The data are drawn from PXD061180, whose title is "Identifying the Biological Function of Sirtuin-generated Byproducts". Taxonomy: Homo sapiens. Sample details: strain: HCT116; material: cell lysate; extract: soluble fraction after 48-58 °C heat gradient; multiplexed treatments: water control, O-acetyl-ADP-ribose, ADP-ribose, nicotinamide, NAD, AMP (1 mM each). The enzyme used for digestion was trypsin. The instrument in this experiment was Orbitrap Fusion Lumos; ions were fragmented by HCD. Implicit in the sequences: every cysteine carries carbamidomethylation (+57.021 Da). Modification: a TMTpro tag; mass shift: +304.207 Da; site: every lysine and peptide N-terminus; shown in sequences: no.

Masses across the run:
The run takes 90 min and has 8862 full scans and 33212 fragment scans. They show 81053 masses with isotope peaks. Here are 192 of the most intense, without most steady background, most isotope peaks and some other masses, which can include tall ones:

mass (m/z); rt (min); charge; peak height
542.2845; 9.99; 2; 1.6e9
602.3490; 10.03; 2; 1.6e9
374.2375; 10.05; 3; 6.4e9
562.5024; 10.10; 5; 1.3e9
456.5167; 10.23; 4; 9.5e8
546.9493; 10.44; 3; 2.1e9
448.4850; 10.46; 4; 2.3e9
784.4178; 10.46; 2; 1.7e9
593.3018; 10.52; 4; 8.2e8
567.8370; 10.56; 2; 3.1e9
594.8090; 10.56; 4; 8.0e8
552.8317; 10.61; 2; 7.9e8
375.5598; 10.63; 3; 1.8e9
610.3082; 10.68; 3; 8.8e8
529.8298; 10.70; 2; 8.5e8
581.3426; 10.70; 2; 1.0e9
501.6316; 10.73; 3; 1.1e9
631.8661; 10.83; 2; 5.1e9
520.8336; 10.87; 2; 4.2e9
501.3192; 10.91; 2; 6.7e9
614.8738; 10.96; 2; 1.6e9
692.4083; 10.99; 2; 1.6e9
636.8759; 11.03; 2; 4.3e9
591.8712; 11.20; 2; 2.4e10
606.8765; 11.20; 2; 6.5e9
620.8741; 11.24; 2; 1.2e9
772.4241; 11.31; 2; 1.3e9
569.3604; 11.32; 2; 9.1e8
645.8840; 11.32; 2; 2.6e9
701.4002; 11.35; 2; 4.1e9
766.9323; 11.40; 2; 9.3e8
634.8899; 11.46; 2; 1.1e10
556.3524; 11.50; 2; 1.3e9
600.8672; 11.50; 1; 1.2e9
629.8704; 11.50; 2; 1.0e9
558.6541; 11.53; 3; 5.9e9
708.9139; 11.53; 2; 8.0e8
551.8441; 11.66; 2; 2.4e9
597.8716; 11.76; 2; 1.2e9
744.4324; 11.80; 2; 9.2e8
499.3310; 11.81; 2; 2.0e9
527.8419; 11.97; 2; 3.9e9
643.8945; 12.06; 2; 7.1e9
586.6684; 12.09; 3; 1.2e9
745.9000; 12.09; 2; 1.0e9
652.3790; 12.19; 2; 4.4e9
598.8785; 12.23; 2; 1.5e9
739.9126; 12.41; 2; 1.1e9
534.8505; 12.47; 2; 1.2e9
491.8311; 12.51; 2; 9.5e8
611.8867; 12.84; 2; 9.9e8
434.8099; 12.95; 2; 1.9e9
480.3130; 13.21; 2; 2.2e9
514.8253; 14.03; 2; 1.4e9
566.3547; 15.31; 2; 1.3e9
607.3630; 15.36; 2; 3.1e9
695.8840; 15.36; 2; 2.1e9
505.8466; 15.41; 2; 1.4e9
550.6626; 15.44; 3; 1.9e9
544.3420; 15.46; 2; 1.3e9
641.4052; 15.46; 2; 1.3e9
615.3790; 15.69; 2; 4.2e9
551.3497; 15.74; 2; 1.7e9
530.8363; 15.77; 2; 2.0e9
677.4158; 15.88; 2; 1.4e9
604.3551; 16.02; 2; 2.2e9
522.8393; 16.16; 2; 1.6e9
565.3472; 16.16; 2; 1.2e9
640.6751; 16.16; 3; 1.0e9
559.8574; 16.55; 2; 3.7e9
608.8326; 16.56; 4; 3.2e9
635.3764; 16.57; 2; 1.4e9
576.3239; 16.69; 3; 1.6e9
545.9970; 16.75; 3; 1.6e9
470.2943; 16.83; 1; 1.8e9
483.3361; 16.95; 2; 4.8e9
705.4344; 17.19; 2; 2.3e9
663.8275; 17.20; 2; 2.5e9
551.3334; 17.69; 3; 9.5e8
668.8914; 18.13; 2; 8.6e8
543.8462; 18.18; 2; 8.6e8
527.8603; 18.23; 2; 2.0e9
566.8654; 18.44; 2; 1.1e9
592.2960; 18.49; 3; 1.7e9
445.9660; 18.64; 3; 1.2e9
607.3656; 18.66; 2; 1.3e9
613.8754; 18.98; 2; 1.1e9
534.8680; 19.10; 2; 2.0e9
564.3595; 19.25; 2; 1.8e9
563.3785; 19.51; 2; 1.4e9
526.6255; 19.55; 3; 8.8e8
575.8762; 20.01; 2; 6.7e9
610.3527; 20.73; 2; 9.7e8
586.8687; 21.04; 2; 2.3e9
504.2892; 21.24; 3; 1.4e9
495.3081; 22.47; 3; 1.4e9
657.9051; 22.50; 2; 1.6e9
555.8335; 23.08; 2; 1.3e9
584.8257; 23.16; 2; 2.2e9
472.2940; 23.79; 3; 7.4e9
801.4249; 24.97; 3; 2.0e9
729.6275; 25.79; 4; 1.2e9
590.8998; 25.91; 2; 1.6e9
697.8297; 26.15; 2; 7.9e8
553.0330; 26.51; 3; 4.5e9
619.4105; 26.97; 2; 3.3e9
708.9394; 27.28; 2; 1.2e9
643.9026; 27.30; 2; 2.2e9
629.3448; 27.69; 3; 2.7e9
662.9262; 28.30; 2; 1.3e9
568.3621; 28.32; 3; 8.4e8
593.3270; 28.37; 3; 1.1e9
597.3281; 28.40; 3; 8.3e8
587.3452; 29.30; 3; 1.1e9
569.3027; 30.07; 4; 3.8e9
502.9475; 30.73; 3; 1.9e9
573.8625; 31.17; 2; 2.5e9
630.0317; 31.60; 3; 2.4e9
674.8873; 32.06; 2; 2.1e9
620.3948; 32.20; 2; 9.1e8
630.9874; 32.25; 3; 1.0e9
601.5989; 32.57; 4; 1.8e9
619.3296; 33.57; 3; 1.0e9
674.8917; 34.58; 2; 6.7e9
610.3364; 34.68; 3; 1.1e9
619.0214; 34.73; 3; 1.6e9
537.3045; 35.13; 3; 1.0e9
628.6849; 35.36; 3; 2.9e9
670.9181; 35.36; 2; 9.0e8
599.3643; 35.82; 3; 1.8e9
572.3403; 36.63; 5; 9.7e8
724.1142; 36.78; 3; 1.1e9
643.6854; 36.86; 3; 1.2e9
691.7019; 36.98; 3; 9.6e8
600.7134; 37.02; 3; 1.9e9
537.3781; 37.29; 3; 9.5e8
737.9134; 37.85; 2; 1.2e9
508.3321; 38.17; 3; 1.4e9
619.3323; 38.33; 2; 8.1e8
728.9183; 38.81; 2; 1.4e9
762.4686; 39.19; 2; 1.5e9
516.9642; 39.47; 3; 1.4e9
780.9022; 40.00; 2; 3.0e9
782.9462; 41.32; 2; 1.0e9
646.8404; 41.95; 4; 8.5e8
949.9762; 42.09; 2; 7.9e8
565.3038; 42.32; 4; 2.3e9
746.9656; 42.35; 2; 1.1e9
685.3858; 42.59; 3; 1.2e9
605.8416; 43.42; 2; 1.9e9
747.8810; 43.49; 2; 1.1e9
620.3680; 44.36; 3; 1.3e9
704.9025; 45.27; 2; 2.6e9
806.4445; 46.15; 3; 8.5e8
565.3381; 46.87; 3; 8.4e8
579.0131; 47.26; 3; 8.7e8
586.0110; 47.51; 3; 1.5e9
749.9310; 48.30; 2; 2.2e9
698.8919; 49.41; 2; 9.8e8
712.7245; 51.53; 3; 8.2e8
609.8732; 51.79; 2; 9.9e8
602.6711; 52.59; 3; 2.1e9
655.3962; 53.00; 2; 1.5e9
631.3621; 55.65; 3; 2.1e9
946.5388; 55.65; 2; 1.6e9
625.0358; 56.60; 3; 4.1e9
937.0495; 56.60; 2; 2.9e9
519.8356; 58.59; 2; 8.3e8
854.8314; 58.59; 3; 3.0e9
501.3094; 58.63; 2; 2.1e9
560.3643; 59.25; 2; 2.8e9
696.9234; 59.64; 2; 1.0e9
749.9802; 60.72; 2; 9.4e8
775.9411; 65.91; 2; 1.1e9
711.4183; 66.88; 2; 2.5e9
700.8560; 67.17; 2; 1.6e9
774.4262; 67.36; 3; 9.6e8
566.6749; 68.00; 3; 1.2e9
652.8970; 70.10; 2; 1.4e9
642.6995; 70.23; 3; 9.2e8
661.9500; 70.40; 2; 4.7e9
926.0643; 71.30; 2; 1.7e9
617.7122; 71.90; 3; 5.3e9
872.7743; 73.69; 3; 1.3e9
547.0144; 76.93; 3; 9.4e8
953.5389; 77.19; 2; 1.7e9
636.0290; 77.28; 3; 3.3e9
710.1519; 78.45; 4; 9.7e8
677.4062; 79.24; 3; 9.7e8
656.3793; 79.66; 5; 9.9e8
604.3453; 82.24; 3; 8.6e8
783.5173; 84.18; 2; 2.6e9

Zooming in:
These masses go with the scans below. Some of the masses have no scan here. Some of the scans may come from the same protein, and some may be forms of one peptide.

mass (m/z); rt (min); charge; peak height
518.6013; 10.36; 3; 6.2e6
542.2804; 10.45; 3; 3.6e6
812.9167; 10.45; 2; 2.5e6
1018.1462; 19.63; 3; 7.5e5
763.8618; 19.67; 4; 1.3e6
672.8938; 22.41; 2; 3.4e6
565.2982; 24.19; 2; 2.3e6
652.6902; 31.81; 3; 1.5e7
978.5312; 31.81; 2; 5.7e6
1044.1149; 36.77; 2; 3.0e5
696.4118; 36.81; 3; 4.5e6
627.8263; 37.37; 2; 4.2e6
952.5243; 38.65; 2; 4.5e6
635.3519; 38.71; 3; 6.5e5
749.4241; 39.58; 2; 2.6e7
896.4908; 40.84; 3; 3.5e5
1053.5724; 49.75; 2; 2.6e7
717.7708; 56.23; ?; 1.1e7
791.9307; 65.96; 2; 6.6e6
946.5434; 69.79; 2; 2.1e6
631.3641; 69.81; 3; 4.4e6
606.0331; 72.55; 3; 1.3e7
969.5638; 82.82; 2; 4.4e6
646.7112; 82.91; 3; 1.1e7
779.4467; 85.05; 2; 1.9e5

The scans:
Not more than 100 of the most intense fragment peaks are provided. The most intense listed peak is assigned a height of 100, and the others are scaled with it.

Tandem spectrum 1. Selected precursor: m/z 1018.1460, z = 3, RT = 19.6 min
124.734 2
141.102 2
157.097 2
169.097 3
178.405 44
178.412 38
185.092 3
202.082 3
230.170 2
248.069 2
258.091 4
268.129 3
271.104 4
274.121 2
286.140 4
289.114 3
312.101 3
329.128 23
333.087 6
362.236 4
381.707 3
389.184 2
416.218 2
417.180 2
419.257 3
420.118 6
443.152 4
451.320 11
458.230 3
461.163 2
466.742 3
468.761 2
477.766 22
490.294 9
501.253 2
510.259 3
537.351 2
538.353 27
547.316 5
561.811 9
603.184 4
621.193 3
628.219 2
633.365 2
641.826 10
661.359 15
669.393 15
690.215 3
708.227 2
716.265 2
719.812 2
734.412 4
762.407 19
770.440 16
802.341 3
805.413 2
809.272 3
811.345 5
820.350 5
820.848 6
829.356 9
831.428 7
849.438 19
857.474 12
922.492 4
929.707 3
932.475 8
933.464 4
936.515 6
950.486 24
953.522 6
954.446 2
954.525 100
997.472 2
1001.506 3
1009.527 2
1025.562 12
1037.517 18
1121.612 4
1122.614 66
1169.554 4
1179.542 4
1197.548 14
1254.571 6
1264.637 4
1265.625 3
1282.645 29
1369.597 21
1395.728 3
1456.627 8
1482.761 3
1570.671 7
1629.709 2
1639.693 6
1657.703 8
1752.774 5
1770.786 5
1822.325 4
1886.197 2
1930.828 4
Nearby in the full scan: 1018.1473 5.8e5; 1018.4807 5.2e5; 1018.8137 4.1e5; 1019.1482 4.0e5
Potential peptides: {"GGAGNTSTSCGDSNSICPAPSTMSK": 0.99}
Annotation: internal-PA-CO = 141.102, internal-PS-CO = 157.097, internal-PA = 169.097, internal-PS = 185.092, internal-SN = 202.082, internal-SC = 248.069, internal-CP = 258.091, internal-PST-H2O = 268.129, internal-SNS-H2O = 271.104, internal-IC = 274.121, internal-PST = 286.140, internal-SNS = 289.114, internal-CPA = 329.128, internal-CGD = 333.087, b1 = 362.236, internal-PSTM = 417.180, b2 = 419.257, internal-SCGD = 420.118, y1 = 451.320, y6-H2O²⁺ = 468.761, y6²⁺ = 477.766, b3 = 490.294, y2 = 538.353, b4 = 547.316, y8²⁺ = 561.811, a5 = 633.365, y9²⁺ = 641.826, b5 = 661.359, y3 = 669.393, a6 = 734.412, b6 = 762.407, y4 = 770.440, b7-H2O = 831.428, b7 = 849.438, y5 = 857.474, a8 = 922.492, b8-H2O = 932.475, b8-NH3 = 933.464, y6-H2O = 936.515, b8 = 950.486, y6 = 954.525, a9 = 1009.527, y7 = 1025.562, b9 = 1037.517, y8 = 1122.614, a10 = 1169.554, b10-H2O = 1179.542, b10 = 1197.548, b11 = 1254.571, y9-H2O = 1264.637, y9-NH3 = 1265.625, y9 = 1282.645, b12 = 1369.597, y10 = 1395.728, b13 = 1456.627, y11 = 1482.761, b14 = 1570.671, a15 = 1629.709, b15-H2O = 1639.693, b15 = 1657.703, b16-H2O = 1752.774, b16 = 1770.786, b17 = 1930.828

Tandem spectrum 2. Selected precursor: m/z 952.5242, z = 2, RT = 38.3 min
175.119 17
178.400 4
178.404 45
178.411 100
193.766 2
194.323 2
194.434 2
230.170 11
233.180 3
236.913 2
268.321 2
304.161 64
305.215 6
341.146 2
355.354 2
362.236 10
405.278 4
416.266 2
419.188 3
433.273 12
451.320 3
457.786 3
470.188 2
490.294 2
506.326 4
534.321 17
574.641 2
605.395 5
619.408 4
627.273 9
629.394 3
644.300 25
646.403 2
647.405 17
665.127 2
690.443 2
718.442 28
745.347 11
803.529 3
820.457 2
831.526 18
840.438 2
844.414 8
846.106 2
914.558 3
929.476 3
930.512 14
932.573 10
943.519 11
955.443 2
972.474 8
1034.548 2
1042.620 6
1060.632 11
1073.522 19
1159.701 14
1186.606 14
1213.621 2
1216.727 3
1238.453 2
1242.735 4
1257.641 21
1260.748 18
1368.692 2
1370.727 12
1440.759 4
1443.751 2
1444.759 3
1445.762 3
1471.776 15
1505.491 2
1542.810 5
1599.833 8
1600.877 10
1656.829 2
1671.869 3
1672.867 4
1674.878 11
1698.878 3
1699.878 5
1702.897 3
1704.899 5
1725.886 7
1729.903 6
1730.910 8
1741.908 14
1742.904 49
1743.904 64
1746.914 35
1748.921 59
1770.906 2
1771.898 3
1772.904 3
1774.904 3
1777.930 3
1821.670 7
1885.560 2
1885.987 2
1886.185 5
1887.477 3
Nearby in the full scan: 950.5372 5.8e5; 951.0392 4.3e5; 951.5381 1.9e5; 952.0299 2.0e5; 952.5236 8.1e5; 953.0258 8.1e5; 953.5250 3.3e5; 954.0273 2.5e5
Potential peptides: {"GATLALTQVTPQDER": 0.99}
Annotation: y1 = 175.119, y2 = 304.161, whole tag = 305.215, internal-PQD = 341.146, b1 = 362.236, a2 = 405.278, y3 = 419.188, b2 = 433.273, internal-PQDE = 470.188, a3 = 506.326, b3 = 534.321, a4 = 619.408, y5-NH3 = 627.273, b4-H2O = 629.394, y5 = 644.300, b4 = 647.405, a5 = 690.443, b5 = 718.442, y6 = 745.347, a6 = 803.529, b6 = 831.526, y7 = 844.414, b7-H2O = 914.558, b7 = 932.573, prec-H2O²⁺ = 943.519, y8-NH3 = 955.443, y8 = 972.474, b8-H2O = 1042.620, b8 = 1060.632, y9 = 1073.522, b9 = 1159.701, y10 = 1186.606, b10-H2O = 1242.735, y11 = 1257.641, b10 = 1260.748, y12 = 1370.727, y13 = 1471.776, y14 = 1542.810, b13 = 1600.877

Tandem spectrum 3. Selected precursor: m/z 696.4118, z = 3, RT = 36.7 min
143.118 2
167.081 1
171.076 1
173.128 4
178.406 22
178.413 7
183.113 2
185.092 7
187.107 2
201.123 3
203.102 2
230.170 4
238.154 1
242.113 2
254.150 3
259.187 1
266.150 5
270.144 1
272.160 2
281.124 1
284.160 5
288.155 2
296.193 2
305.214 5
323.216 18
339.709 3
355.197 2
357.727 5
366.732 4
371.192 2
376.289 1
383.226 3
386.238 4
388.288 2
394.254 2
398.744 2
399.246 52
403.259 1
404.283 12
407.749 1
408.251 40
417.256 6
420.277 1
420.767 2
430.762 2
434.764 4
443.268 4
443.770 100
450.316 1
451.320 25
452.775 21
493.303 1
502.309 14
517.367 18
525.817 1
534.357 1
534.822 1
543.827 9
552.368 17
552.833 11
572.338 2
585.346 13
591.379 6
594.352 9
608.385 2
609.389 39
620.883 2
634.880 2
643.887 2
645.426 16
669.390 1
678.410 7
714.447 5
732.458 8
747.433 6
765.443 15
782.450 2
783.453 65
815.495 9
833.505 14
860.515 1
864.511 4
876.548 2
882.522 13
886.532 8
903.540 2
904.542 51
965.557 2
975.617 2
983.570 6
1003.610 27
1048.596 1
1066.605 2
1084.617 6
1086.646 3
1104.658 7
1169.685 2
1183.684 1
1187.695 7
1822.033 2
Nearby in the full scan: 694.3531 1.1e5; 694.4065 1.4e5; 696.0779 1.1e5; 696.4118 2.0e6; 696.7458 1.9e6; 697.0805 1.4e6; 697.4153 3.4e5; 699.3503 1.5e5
Potential peptides: {"VIQSTAVTTVSSGTK": 0.99}
Annotation: internal-VT-CO = 173.128, internal-VT-H2O = 183.113, internal-TT-H2O = 185.092, internal-VS = 187.107, internal-VT = 201.123, internal-TT = 203.102, internal-TAV-H2O = 254.150, internal-TVS-H2O = 270.144, internal-TAV = 272.160, internal-TVS = 288.155, y3-H2O²⁺ = 296.193, whole tag = 305.214, y4-H2O²⁺ = 339.709, a1 = 376.289, y5-H2O²⁺ = 383.226, b1 = 404.283, y1 = 451.320, b2 = 517.367, y2-H2O = 534.357, y2 = 552.368, y3-H2O = 591.379, y3 = 609.389, b3 = 645.426, y11-H2O²⁺ = 669.390, y4-H2O = 678.410, b4-H2O = 714.447, b4 = 732.458, y5-H2O = 765.443, y5 = 783.453, b5-H2O = 815.495, b5 = 833.505, y6-H2O = 864.511, a6 = 876.548, y6 = 882.522, b6-H2O = 886.532, b6 = 904.542, y7-H2O = 965.557, a7 = 975.617, y7 = 983.570, b7 = 1003.610, y8-H2O = 1066.605, y8 = 1084.617, b8-H2O = 1086.646, b8 = 1104.658, y9 = 1183.684, b9-H2O = 1187.695

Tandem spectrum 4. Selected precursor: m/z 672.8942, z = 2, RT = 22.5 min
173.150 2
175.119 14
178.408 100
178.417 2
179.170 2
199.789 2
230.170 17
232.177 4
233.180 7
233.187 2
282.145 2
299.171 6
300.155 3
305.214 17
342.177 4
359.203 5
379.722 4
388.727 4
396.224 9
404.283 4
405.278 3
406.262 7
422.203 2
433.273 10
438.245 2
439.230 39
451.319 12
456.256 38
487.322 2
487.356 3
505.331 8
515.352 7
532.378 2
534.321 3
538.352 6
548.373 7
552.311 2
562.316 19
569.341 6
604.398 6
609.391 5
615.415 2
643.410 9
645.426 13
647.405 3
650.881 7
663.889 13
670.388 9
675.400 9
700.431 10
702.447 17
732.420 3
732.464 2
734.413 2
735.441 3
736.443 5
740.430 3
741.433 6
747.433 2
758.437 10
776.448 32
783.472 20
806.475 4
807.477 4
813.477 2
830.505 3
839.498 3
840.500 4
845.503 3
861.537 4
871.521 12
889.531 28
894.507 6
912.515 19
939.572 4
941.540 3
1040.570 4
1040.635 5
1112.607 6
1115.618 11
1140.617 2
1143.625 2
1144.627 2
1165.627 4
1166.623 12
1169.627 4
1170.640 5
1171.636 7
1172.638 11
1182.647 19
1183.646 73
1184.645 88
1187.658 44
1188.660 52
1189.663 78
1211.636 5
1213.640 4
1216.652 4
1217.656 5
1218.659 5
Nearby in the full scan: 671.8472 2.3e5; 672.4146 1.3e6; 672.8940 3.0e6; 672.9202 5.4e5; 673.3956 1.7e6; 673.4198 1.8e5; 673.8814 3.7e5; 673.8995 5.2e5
Potential peptides: {"QEITLPPSR": 0.99}
Annotation: y1 = 175.119, internal-PPS = 282.145, whole tag = 305.214, y3-NH3 = 342.177, y3 = 359.203, a1 = 405.278, b1 = 433.273, y4-H2O = 438.245, y4-NH3 = 439.230, y4 = 456.256, a2 = 534.321, y5-NH3 = 552.311, b2 = 562.316, y5 = 569.341, a3 = 647.405, prec-H2O²⁺ = 663.889, y6 = 670.388, b3 = 675.400, b4-H2O = 758.437, b4 = 776.448, y7 = 783.472, a5 = 861.537, b5-H2O = 871.521, b5 = 889.531, y8-H2O = 894.507, y8 = 912.515

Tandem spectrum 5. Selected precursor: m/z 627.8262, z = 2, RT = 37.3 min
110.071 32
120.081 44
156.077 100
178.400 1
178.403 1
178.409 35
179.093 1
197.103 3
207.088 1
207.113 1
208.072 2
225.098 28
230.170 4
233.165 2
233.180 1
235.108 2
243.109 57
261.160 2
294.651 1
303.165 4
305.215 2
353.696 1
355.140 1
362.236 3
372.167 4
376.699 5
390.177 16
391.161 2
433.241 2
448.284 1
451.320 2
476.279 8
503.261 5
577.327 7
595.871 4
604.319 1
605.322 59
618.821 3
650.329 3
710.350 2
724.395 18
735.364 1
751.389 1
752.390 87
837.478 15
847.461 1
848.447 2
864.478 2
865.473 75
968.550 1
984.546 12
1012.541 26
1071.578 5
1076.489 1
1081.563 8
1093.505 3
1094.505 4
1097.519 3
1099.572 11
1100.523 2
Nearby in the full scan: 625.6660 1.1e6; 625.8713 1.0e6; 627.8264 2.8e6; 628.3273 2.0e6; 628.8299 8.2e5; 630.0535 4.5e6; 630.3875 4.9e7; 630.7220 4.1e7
Potential peptides: {"GNEFLFSH": 0.99}
Annotation: Imm-H = 110.071, Imm-F = 120.081, y1 = 156.077, internal-FS-CO = 207.113, y2-H2O = 225.098, internal-FL-CO = 233.165, internal-FS = 235.108, y2 = 243.109, internal-FL = 261.160, whole tag = 305.215, b1 = 362.236, y3-H2O = 372.167, y3 = 390.177, internal-NEF = 391.161, a2 = 448.284, b2 = 476.279, y4 = 503.261, a3 = 577.327, b3 = 605.322, prec-H2O²⁺ = 618.821, y5 = 650.329, a4 = 724.395, b4-NH3 = 735.364, b4 = 752.390, a5 = 837.478, b5-H2O = 847.461, b5-NH3 = 848.447, b5 = 865.473, a6 = 984.546, b6 = 1012.541, a7 = 1071.578, b7-H2O = 1081.563, b7 = 1099.572

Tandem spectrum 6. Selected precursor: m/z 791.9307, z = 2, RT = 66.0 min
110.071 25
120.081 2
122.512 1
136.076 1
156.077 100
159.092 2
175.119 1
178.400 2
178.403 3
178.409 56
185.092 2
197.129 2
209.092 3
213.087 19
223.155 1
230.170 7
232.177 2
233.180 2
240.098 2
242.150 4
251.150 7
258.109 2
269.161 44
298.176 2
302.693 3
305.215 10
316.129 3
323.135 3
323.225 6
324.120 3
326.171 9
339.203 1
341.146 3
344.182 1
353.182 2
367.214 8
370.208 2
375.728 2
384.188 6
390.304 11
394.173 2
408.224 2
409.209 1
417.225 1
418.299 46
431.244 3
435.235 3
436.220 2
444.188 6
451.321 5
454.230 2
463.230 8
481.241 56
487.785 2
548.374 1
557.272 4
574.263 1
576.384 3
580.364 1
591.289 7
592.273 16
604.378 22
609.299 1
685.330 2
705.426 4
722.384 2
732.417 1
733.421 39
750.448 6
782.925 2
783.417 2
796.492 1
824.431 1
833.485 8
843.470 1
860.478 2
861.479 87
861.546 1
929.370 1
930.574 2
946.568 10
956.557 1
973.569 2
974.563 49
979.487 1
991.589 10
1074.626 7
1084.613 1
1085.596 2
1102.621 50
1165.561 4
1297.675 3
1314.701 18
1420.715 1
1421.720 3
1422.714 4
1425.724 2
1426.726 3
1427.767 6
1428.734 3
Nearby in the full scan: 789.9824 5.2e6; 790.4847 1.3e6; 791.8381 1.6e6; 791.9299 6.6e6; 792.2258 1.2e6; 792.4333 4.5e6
Potential peptides: {"IWEQIQPDLH": 0.99}
Annotation: Imm-H = 110.071, y1 = 156.077, Imm-W = 159.092, internal-PD-CO = 185.092, internal-PD = 213.087, internal-EQ-H2O = 240.098, internal-QI = 242.150, y2-H2O = 251.150, internal-EQ = 258.109, y2 = 269.161, whole tag = 305.215, internal-WE = 316.129, internal-PDL = 326.171, internal-IQP = 339.203, internal-QPD = 341.146, y6-NH3²⁺ = 353.182, internal-QIQ = 370.208, y3 = 384.188, a1 = 390.304, b1 = 418.299, internal-WEQ = 444.188, internal-IQPD = 454.230, y4-H2O = 463.230, y4 = 481.241, internal-WEQI = 557.272, a2 = 576.384, y5-H2O = 591.289, y5-NH3 = 592.273, b2 = 604.378, y5 = 609.299, a3 = 705.426, y6 = 722.384, b3 = 733.421, prec-H2O²⁺ = 782.925, prec-NH3²⁺ = 783.417, a4 = 833.485, b4-H2O = 843.470, b4 = 861.479, a5 = 946.568, b5-H2O = 956.557, b5 = 974.563, y8 = 979.487, a6 = 1074.626, b6-H2O = 1084.613, b6-NH3 = 1085.596, b6 = 1102.621, y9 = 1165.561, b8-NH3 = 1297.675, b8 = 1314.701

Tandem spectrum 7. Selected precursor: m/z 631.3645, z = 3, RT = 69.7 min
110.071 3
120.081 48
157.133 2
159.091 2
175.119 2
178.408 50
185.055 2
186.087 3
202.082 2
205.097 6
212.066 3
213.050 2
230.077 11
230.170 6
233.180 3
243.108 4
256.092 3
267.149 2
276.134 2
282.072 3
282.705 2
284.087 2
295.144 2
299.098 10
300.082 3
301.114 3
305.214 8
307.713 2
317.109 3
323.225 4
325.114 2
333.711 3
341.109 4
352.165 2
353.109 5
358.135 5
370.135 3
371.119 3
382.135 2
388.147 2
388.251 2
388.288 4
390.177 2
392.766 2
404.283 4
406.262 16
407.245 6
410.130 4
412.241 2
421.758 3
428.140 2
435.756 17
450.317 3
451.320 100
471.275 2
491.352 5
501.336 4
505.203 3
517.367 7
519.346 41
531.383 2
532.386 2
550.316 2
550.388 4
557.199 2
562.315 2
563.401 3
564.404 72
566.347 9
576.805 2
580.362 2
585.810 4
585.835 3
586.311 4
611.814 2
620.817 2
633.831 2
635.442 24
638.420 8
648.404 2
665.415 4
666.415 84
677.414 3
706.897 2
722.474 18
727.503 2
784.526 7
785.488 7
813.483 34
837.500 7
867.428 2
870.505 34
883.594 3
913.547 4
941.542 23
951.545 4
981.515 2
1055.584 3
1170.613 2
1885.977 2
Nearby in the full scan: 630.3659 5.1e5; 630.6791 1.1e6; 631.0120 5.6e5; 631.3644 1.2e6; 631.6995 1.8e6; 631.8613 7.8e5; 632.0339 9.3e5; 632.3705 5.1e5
Potential peptides: {"TIFFGANDSALK": 0.99}
Annotation: Imm-F = 120.081, internal-AN = 186.087, internal-ND-CO = 202.082, internal-FG = 205.097, internal-ND = 230.077, internal-GAN = 243.108, internal-FF-CO = 267.149, internal-FGA = 276.134, y2²⁺ = 282.705, internal-FF = 295.144, internal-NDS-H2O = 299.098, internal-AND = 301.114, whole tag = 305.214, internal-NDS = 317.109, internal-FFG = 352.165, internal-GAND = 358.135, internal-ANDS = 388.147, internal-FGAN = 390.177, b1 = 406.262, y1 = 451.320, a2 = 491.352, b2-H2O = 501.336, b2 = 519.346, y2 = 564.404, y3 = 635.442, a3 = 638.420, b3-H2O = 648.404, b3 = 666.415, y4 = 722.474, a4 = 785.488, b4 = 813.483, y5 = 837.500, b5 = 870.505, a6 = 913.547, b6 = 941.542, y6 = 951.545, b7 = 1055.584, b8 = 1170.613

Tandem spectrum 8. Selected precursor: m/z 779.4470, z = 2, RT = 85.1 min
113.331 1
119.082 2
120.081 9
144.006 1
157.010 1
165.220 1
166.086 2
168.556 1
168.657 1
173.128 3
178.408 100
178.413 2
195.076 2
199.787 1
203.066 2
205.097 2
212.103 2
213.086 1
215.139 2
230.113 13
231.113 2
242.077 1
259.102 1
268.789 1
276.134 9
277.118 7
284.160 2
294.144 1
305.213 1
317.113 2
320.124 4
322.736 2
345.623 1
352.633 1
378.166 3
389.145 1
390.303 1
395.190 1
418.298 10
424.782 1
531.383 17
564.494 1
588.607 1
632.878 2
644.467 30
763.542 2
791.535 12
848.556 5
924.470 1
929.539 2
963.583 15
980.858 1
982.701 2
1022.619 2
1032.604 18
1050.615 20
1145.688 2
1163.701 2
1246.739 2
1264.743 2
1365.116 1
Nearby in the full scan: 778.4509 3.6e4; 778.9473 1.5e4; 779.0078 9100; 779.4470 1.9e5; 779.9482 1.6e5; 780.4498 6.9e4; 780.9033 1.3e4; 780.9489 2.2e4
Potential peptides: {"LLLFGDSITQF": 0.99}
Annotation: Imm-F = 120.081, y1 = 166.086, internal-DS = 203.066, internal-FG = 205.097, internal-TQ-H2O = 212.103, internal-IT = 215.139, internal-TQ = 230.113, y2-H2O = 276.134, y2-NH3 = 277.118, y2 = 294.144, whole tag = 305.213, internal-FGD = 320.124, y3-NH3 = 378.166, a1 = 390.303, y3 = 395.190, b1 = 418.298, b2 = 531.383, b3 = 644.467, a4 = 763.542, b4 = 791.535, b5 = 848.556, b6 = 963.583, a7 = 1022.619, b7-H2O = 1032.604, b7 = 1050.615, b8-H2O = 1145.688, b8 = 1163.701, b9-H2O = 1246.739, b9 = 1264.743

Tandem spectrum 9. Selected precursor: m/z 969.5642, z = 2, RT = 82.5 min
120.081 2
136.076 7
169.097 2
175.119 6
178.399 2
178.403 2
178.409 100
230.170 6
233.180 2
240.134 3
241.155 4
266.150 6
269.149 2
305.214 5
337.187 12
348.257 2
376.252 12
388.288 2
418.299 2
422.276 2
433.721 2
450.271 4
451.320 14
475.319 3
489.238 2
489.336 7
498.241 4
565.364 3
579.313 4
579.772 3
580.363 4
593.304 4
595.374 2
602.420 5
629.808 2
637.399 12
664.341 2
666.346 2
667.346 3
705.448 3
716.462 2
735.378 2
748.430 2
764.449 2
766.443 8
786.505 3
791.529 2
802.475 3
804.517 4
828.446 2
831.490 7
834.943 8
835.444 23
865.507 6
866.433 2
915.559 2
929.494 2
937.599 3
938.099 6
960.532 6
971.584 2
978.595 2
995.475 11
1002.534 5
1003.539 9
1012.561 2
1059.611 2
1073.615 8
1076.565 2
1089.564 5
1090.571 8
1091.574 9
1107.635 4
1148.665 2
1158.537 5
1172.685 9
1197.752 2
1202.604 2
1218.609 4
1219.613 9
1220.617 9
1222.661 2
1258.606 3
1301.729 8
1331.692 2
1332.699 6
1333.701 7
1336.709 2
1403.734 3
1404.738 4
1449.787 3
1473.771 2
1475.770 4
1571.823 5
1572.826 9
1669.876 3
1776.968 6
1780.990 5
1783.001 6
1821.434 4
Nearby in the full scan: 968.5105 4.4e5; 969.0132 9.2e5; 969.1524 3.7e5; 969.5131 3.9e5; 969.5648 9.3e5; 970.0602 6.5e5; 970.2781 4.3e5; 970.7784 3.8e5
Potential peptides: {"ALINDELVEWK": 0.99}
Annotation: whole tag = 305.214, a1 = 348.257, b1 = 376.252, y1 = 451.320, b2 = 489.336, b3 = 602.420, y2 = 637.399, b4 = 716.462, y3-H2O = 748.430, y3 = 766.443, b5 = 831.490, y4 = 865.507, b6 = 960.532, y5 = 978.595, b7 = 1073.615, y6 = 1107.635, b8 = 1172.685, y7 = 1222.661, b9 = 1301.729, y8 = 1336.709, y9 = 1449.787

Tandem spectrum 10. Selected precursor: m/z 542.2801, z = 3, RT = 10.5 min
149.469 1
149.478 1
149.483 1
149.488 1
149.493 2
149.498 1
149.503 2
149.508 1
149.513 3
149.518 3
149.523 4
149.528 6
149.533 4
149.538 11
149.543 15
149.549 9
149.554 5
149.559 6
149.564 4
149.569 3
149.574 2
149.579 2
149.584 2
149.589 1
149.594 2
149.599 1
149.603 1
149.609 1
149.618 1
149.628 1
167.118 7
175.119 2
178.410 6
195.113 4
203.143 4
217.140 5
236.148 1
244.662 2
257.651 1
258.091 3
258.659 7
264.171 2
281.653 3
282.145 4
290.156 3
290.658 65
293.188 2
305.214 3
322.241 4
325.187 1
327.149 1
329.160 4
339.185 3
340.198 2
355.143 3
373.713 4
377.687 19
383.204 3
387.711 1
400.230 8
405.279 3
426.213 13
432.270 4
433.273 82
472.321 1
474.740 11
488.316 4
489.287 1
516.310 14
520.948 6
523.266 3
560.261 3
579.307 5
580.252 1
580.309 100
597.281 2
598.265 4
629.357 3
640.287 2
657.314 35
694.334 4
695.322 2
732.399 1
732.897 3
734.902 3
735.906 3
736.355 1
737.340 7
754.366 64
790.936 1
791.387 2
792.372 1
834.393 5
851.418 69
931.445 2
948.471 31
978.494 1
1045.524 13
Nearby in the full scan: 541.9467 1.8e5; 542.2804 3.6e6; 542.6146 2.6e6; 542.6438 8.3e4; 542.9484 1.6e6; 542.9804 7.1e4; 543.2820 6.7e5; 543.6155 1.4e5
Potential peptides: {"QM(+15.99)PPPPPCPAGR": 0.99}
Annotation: internal-PP-CO = 167.118, y1 = 175.119, internal-PP = 195.113, internal-PC = 258.091, whole tag = 305.214, y6²⁺ = 329.160, internal-PPC = 355.143, y7²⁺ = 377.687, y4-NH3 = 383.204, y4 = 400.230, a1 = 405.279, y8²⁺ = 426.213, b1 = 433.273, y9²⁺ = 474.740, b2-CH4SO = 516.310, prec-CH4SO³⁺ = 520.948, y10²⁺ = 523.266, y5 = 560.261, internal-PPCPAG = 580.252, b2 = 580.309, y6-NH3 = 640.287, y6 = 657.314, y7-NH3 = 737.340, y7 = 754.366, y8-NH3 = 834.393, y8 = 851.418, y9-NH3 = 931.445, y9 = 948.471, y10 = 1045.524

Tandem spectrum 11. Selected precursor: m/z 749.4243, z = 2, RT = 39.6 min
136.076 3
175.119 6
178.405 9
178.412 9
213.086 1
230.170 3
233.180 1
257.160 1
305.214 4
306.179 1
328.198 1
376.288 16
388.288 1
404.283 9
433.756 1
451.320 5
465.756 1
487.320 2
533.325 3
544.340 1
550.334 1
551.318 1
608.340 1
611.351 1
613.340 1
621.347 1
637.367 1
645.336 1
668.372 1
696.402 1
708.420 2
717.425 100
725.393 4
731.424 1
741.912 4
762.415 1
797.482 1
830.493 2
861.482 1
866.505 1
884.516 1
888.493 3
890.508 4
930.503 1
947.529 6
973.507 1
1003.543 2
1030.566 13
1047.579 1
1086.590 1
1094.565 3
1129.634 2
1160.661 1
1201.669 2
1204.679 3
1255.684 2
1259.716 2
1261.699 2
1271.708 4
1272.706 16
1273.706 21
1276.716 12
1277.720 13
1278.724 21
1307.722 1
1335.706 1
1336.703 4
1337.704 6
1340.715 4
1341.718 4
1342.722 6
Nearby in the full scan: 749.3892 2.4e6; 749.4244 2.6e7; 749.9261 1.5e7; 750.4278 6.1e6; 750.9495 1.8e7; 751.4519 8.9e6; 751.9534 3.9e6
Potential peptides: {"VM(+15.99)GPGVSYLVR": 0.99}
Annotation: Imm-Y = 136.076, y1 = 175.119, y2-NH3 = 257.160, whole tag = 305.214, a1 = 376.288, b1 = 404.283, y9-NH3²⁺ = 465.756, b2-CH4SO = 487.320, b3-CH4SO = 544.340, y4 = 550.334, b2 = 551.318, b3 = 608.340, y5 = 637.367, prec-CH4SO²⁺ = 717.425, b5 = 762.415, b6-CH4SO = 797.482, b6 = 861.482, b7-CH4SO = 884.516, y8 = 890.508, b7-H2O = 930.503, y9 = 947.529, y10-CH4SO = 1030.566, b8-CH4SO = 1047.579, y10 = 1094.565, b9-CH4SO = 1160.661

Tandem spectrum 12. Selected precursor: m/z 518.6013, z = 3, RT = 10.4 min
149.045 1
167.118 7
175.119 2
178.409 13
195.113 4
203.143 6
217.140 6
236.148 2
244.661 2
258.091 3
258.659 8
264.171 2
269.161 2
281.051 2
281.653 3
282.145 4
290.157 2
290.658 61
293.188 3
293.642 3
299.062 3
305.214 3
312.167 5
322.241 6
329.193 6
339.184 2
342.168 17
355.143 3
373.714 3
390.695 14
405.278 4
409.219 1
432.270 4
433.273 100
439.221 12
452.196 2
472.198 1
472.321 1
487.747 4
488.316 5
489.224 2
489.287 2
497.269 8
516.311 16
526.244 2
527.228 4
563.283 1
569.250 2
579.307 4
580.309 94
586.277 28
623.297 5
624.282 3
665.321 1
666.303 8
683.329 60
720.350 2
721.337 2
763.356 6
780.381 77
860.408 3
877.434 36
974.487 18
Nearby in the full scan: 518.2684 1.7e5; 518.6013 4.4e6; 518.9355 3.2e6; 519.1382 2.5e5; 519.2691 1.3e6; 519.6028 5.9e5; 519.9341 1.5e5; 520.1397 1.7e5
Potential peptides: {"QM(+15.99)PPPPPCPGR": 0.99}
Annotation: internal-PP-CO = 167.118, y1 = 175.119, internal-PP = 195.113, internal-PC = 258.091, y5²⁺ = 293.642, whole tag = 305.214, y3-NH3 = 312.167, y3 = 329.193, y6²⁺ = 342.168, internal-PPC = 355.143, y7²⁺ = 390.695, a1 = 405.278, b1 = 433.273, y8²⁺ = 439.221, internal-PPPC = 452.196, y4-NH3 = 472.198, y9²⁺ = 487.747, y4 = 489.224, prec-CH4SO³⁺ = 497.269, b2-CH4SO = 516.311, b2-NH3 = 563.283, y5-NH3 = 569.250, b2 = 580.309, y5 = 586.277, y6-NH3 = 666.303, y6 = 683.329, y7-NH3 = 763.356, y7 = 780.381, y8-NH3 = 860.408, y8 = 877.434, y9 = 974.487

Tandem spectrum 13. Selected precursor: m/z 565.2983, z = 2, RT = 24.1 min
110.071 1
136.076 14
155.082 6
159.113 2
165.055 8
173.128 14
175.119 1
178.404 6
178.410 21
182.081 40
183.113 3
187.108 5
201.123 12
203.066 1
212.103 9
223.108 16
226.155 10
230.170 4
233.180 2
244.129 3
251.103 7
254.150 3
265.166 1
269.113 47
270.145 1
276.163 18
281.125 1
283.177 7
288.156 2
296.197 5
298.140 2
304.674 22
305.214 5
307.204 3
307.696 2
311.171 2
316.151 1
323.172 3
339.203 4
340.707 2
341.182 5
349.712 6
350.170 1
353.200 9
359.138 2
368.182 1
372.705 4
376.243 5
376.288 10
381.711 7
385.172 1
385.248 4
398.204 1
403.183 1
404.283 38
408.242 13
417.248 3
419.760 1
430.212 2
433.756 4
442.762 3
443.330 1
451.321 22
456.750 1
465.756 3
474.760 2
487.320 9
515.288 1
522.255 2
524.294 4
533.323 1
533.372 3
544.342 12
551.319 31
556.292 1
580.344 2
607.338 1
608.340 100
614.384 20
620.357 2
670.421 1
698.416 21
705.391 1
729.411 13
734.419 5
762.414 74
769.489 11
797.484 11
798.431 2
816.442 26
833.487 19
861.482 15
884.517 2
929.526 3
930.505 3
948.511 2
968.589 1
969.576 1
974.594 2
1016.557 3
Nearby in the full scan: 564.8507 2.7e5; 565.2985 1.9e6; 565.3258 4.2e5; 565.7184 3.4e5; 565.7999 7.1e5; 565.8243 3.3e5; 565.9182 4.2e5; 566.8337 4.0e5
Compared with scan 11, this peptide measures about 368.25 Da lighter. The peaks in common include that scan's b1, b2, b3, b5 and b6. Moved by the same mass: scan 11's y4 to 182.081 (y1 here), y5 to 269.113 (y2 here), y8 to 522.255 (y5 here).
Potential peptides: {"VM(+15.99)GPGVSY": 0.99}
Annotation: Imm-Y = 136.076, internal-GP = 155.082, internal-VS-CO = 159.113, y1 = 182.081, internal-VS = 187.108, internal-GPG = 212.103, internal-GVS = 244.129, y2-H2O = 251.103, internal-PGV = 254.150, y2 = 269.113, whole tag = 305.214, internal-GPGV = 311.171, internal-PGVS = 341.182, y3-H2O = 350.170, internal-M(+15.99)GPG = 359.138, y3 = 368.182, a1 = 376.288, b1 = 404.283, b2-CH4SO = 487.320, y5 = 522.255, b3-CH4SO = 544.342, b2 = 551.319, prec-H2O²⁺ = 556.292, a3 = 580.344, b3 = 608.340, b5-CH4SO = 698.416, b4 = 705.391, a5 = 734.419, b5 = 762.414, b6-CH4SO = 797.484, a6 = 833.487, b6 = 861.482, b7-CH4SO = 884.517, b7-H2O = 930.505, b7 = 948.511

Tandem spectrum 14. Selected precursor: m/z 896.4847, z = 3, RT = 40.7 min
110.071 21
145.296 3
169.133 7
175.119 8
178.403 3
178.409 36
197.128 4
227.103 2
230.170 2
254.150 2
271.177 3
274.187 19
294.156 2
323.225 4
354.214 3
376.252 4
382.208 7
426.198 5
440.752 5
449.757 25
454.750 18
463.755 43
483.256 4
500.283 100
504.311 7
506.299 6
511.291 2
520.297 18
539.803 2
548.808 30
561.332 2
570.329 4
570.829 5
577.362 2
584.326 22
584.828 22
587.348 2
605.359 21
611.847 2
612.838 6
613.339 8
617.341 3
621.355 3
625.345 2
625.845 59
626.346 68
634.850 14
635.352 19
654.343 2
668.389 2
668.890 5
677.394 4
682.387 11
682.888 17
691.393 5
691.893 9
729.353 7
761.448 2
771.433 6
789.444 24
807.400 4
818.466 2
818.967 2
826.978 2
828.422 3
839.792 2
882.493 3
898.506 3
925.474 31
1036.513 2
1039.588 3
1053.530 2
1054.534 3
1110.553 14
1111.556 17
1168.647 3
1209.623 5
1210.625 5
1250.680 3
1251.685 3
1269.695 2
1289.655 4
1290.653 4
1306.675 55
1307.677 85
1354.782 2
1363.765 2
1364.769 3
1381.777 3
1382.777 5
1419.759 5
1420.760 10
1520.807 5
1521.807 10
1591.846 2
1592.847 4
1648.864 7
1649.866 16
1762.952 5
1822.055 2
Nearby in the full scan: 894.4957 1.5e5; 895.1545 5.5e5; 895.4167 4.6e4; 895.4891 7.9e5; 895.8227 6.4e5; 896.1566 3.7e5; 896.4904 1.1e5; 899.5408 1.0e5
Potential peptides: {"AQTPSHLGATLPVGQPVGGDPEVR": 0.99}
Annotation: Imm-H = 110.071, internal-PV-CO = 169.133, y1 = 175.119, internal-PV = 197.128, internal-PE = 227.103, internal-PVG = 254.150, y2 = 274.187, b1 = 376.252, internal-PVGQ = 382.208, internal-PVGGD = 426.198, b6-H2O²⁺ = 454.750, b6²⁺ = 463.755, y4-NH3 = 483.256, y4 = 500.283, b2 = 504.311, b7-H2O²⁺ = 511.291, b7²⁺ = 520.297, b8-H2O²⁺ = 539.803, b8²⁺ = 548.808, a3 = 577.362, b9²⁺ = 584.326, b9²⁺ M+1 = 584.828, b3-H2O = 587.348, b3 = 605.359, b10-H2O²⁺ = 625.845, b10-H2O²⁺ M+1 = 626.346, b10²⁺ = 634.850, b10²⁺ M+1 = 635.352, b11-H2O²⁺ = 682.387, b11-H2O²⁺ M+1 = 682.888, b11²⁺ = 691.393, y7 = 729.353, a5 = 761.448, b5-H2O = 771.433, b5 = 789.444, y8 = 828.422, y9 = 925.474, y10-NH3 = 1036.513, b7 = 1039.588, y10 = 1053.530, y10 M+1 = 1054.534, y11 = 1110.553, y11 M+1 = 1111.556, y12 = 1209.623, y12 M+1 = 1210.625, b10-H2O = 1250.680, b10-H2O M+1 = 1251.685, y13-NH3 = 1289.655, y13-NH3 M+1 = 1290.653, y13 = 1306.675, y13 M+1 = 1307.677, b11-H2O = 1363.765, b11-H2O M+1 = 1364.769, b11 = 1381.777, b11 M+1 = 1382.777, y14 = 1419.759, y15 = 1520.807, y16 = 1591.846, y17 = 1648.864

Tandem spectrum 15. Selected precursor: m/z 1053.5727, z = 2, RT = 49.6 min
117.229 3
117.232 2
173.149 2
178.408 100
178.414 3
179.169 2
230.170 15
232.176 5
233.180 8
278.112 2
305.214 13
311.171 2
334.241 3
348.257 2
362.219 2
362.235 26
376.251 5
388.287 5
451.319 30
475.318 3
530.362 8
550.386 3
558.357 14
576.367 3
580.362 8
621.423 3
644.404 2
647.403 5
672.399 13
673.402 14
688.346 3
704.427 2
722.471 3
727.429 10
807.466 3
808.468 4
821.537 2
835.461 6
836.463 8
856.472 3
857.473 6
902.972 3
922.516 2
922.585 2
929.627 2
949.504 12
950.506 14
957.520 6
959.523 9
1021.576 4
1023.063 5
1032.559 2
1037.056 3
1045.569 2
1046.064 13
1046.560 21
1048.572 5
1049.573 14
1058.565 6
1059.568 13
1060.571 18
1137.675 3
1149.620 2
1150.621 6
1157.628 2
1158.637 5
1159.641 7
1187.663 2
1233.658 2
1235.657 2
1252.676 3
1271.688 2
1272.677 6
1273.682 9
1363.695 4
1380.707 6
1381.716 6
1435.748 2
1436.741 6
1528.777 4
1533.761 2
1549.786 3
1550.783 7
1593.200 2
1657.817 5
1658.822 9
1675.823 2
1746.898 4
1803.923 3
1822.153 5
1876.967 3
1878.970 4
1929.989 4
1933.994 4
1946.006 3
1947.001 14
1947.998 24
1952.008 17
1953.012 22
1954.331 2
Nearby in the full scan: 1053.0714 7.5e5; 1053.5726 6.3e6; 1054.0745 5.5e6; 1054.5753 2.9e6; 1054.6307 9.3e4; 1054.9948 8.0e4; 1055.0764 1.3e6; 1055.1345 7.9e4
Potential peptides: {"GPVNYNVTTEFEK": 0.99}
Annotation: whole tag = 305.214, internal-PVN = 311.171, a1 = 334.241, b1 = 362.235, y1 = 451.319, a3 = 530.362, b3 = 558.357, y2 = 580.362, a4 = 644.404, b4 = 672.399, y3 = 727.429, a5 = 807.466, b5 = 835.461, y4 = 856.472, b6 = 949.504, b6 M+1 = 950.506, y5 = 957.520, b7 = 1048.572, y6 = 1058.565, b8 = 1149.620, y7 = 1157.628, y8 = 1271.688

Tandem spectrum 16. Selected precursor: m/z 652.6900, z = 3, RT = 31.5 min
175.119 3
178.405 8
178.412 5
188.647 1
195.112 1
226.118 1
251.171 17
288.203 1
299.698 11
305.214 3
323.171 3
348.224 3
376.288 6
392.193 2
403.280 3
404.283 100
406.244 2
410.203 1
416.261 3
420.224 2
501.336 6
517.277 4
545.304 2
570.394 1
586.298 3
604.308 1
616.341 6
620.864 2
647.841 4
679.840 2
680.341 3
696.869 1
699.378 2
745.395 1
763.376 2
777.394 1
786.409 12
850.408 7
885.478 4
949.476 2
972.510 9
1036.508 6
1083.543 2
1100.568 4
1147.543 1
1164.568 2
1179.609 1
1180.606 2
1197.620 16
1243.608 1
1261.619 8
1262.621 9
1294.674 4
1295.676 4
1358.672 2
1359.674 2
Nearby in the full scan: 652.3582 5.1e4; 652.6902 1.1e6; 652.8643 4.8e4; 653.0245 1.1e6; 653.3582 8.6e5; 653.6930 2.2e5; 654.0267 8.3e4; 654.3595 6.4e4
Potential peptides: {"VPPPPQSVSM(+15.99)AEQLR": 0.99}
Annotation: y1 = 175.119, internal-PP = 195.112, internal-PQ = 226.118, y2 = 288.203, whole tag = 305.214, internal-PPQ = 323.171, a1 = 376.288, b1 = 404.283, internal-PPQS = 410.203, y3 = 416.261, internal-PPPQ = 420.224, b2 = 501.336, internal-PPPPQ = 517.277, y4 = 545.304, a3 = 570.394, internal-PPPPQS = 604.308, y5 = 616.341, y12-CH4SO²⁺ = 647.841, y12²⁺ = 679.840, y12²⁺ M+1 = 680.341, y6-CH4SO = 699.378, y6 = 763.376, y7-CH4SO = 786.409, y7 = 850.408, y8-CH4SO = 885.478, y8 = 949.476, y9-CH4SO = 972.510, y9 = 1036.508, y10-CH4SO = 1100.568, y10-NH3 = 1147.543, y10 = 1164.568, y11-CH4SO = 1197.620, y11-H2O = 1243.608, y11 = 1261.619, y11 M+1 = 1262.621, y12-CH4SO = 1294.674, y12-CH4SO M+1 = 1295.676, y12 = 1358.672, y12 M+1 = 1359.674

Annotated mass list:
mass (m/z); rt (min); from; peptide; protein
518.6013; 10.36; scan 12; QM(+15.99)PPPPPCPGR; SHC1
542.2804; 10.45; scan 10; QM(+15.99)PPPPPCPAGR; a variant or close relative of SHC1
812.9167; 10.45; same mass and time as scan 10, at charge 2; QM(+15.99)PPPPPCPAGR; a variant or close relative of SHC1
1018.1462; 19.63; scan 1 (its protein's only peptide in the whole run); GGAGNTSTSCGDSNSICPAPSTMSK; RPIA (rests on one peptide)
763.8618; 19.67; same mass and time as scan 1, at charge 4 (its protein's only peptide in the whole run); GGAGNTSTSCGDSNSICPAPSTMSK; RPIA (rests on one peptide)
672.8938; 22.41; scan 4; QEITLPPSR; MCAM
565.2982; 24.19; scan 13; VM(+15.99)GPGVSY; SHC1
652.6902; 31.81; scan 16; VPPPPQSVSM(+15.99)AEQLR; SHC1
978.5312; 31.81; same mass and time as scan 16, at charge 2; VPPPPQSVSM(+15.99)AEQLR; SHC1
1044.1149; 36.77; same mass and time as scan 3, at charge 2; VIQSTAVTTVSSGTK; AIMP1
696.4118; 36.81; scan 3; VIQSTAVTTVSSGTK; AIMP1
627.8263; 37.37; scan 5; GNEFLFSH; IAH1
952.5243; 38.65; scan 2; GATLALTQVTPQDER; MCAM
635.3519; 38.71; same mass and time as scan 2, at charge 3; GATLALTQVTPQDER; MCAM
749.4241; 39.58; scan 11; VM(+15.99)GPGVSYLVR; SHC1
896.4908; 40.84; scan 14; AQTPSHLGATLPVGQPVGGDPEVR; SHC1
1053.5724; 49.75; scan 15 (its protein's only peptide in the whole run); GPVNYNVTTEFEK; GPALPP1 (rests on one peptide)
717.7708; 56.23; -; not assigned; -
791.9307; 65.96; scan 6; IWEQIQPDLH; AIMP1
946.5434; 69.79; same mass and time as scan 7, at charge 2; TIFFGANDSALK; IAH1
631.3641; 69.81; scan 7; TIFFGANDSALK; IAH1
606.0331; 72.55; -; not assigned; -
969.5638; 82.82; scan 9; ALINDELVEWK; STAT1
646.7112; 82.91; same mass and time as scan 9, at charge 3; ALINDELVEWK; STAT1
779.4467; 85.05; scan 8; LLLFGDSITQF; IAH1

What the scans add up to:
- Scans 2 and 4: 2 peptides of Cell surface glycoprotein MUC18 (MCAM, P43121). These scans cover residues 98-112 and 596-604 of its 646 residues.
- Scans 3 and 6: 2 peptides of Aminoacyl tRNA synthase complex-interacting multifunctional protein 1 (AIMP1, Q12904). These scans cover residues 96-110 and 270-279 of its 312 residues.
- Scans 5, 7 and 8: 3 peptides of Isoamyl acetate-hydrolyzing esterase 1 homolog (IAH1, Q2TAA2). These scans cover residues 18-28, 83-94 and 204-211 of its 248 residues.
- Scans 10, 11, 12, 13, 14 and 16: 6 peptides of SHC-transforming protein 1 (SHC1, P29353) or of its close relatives.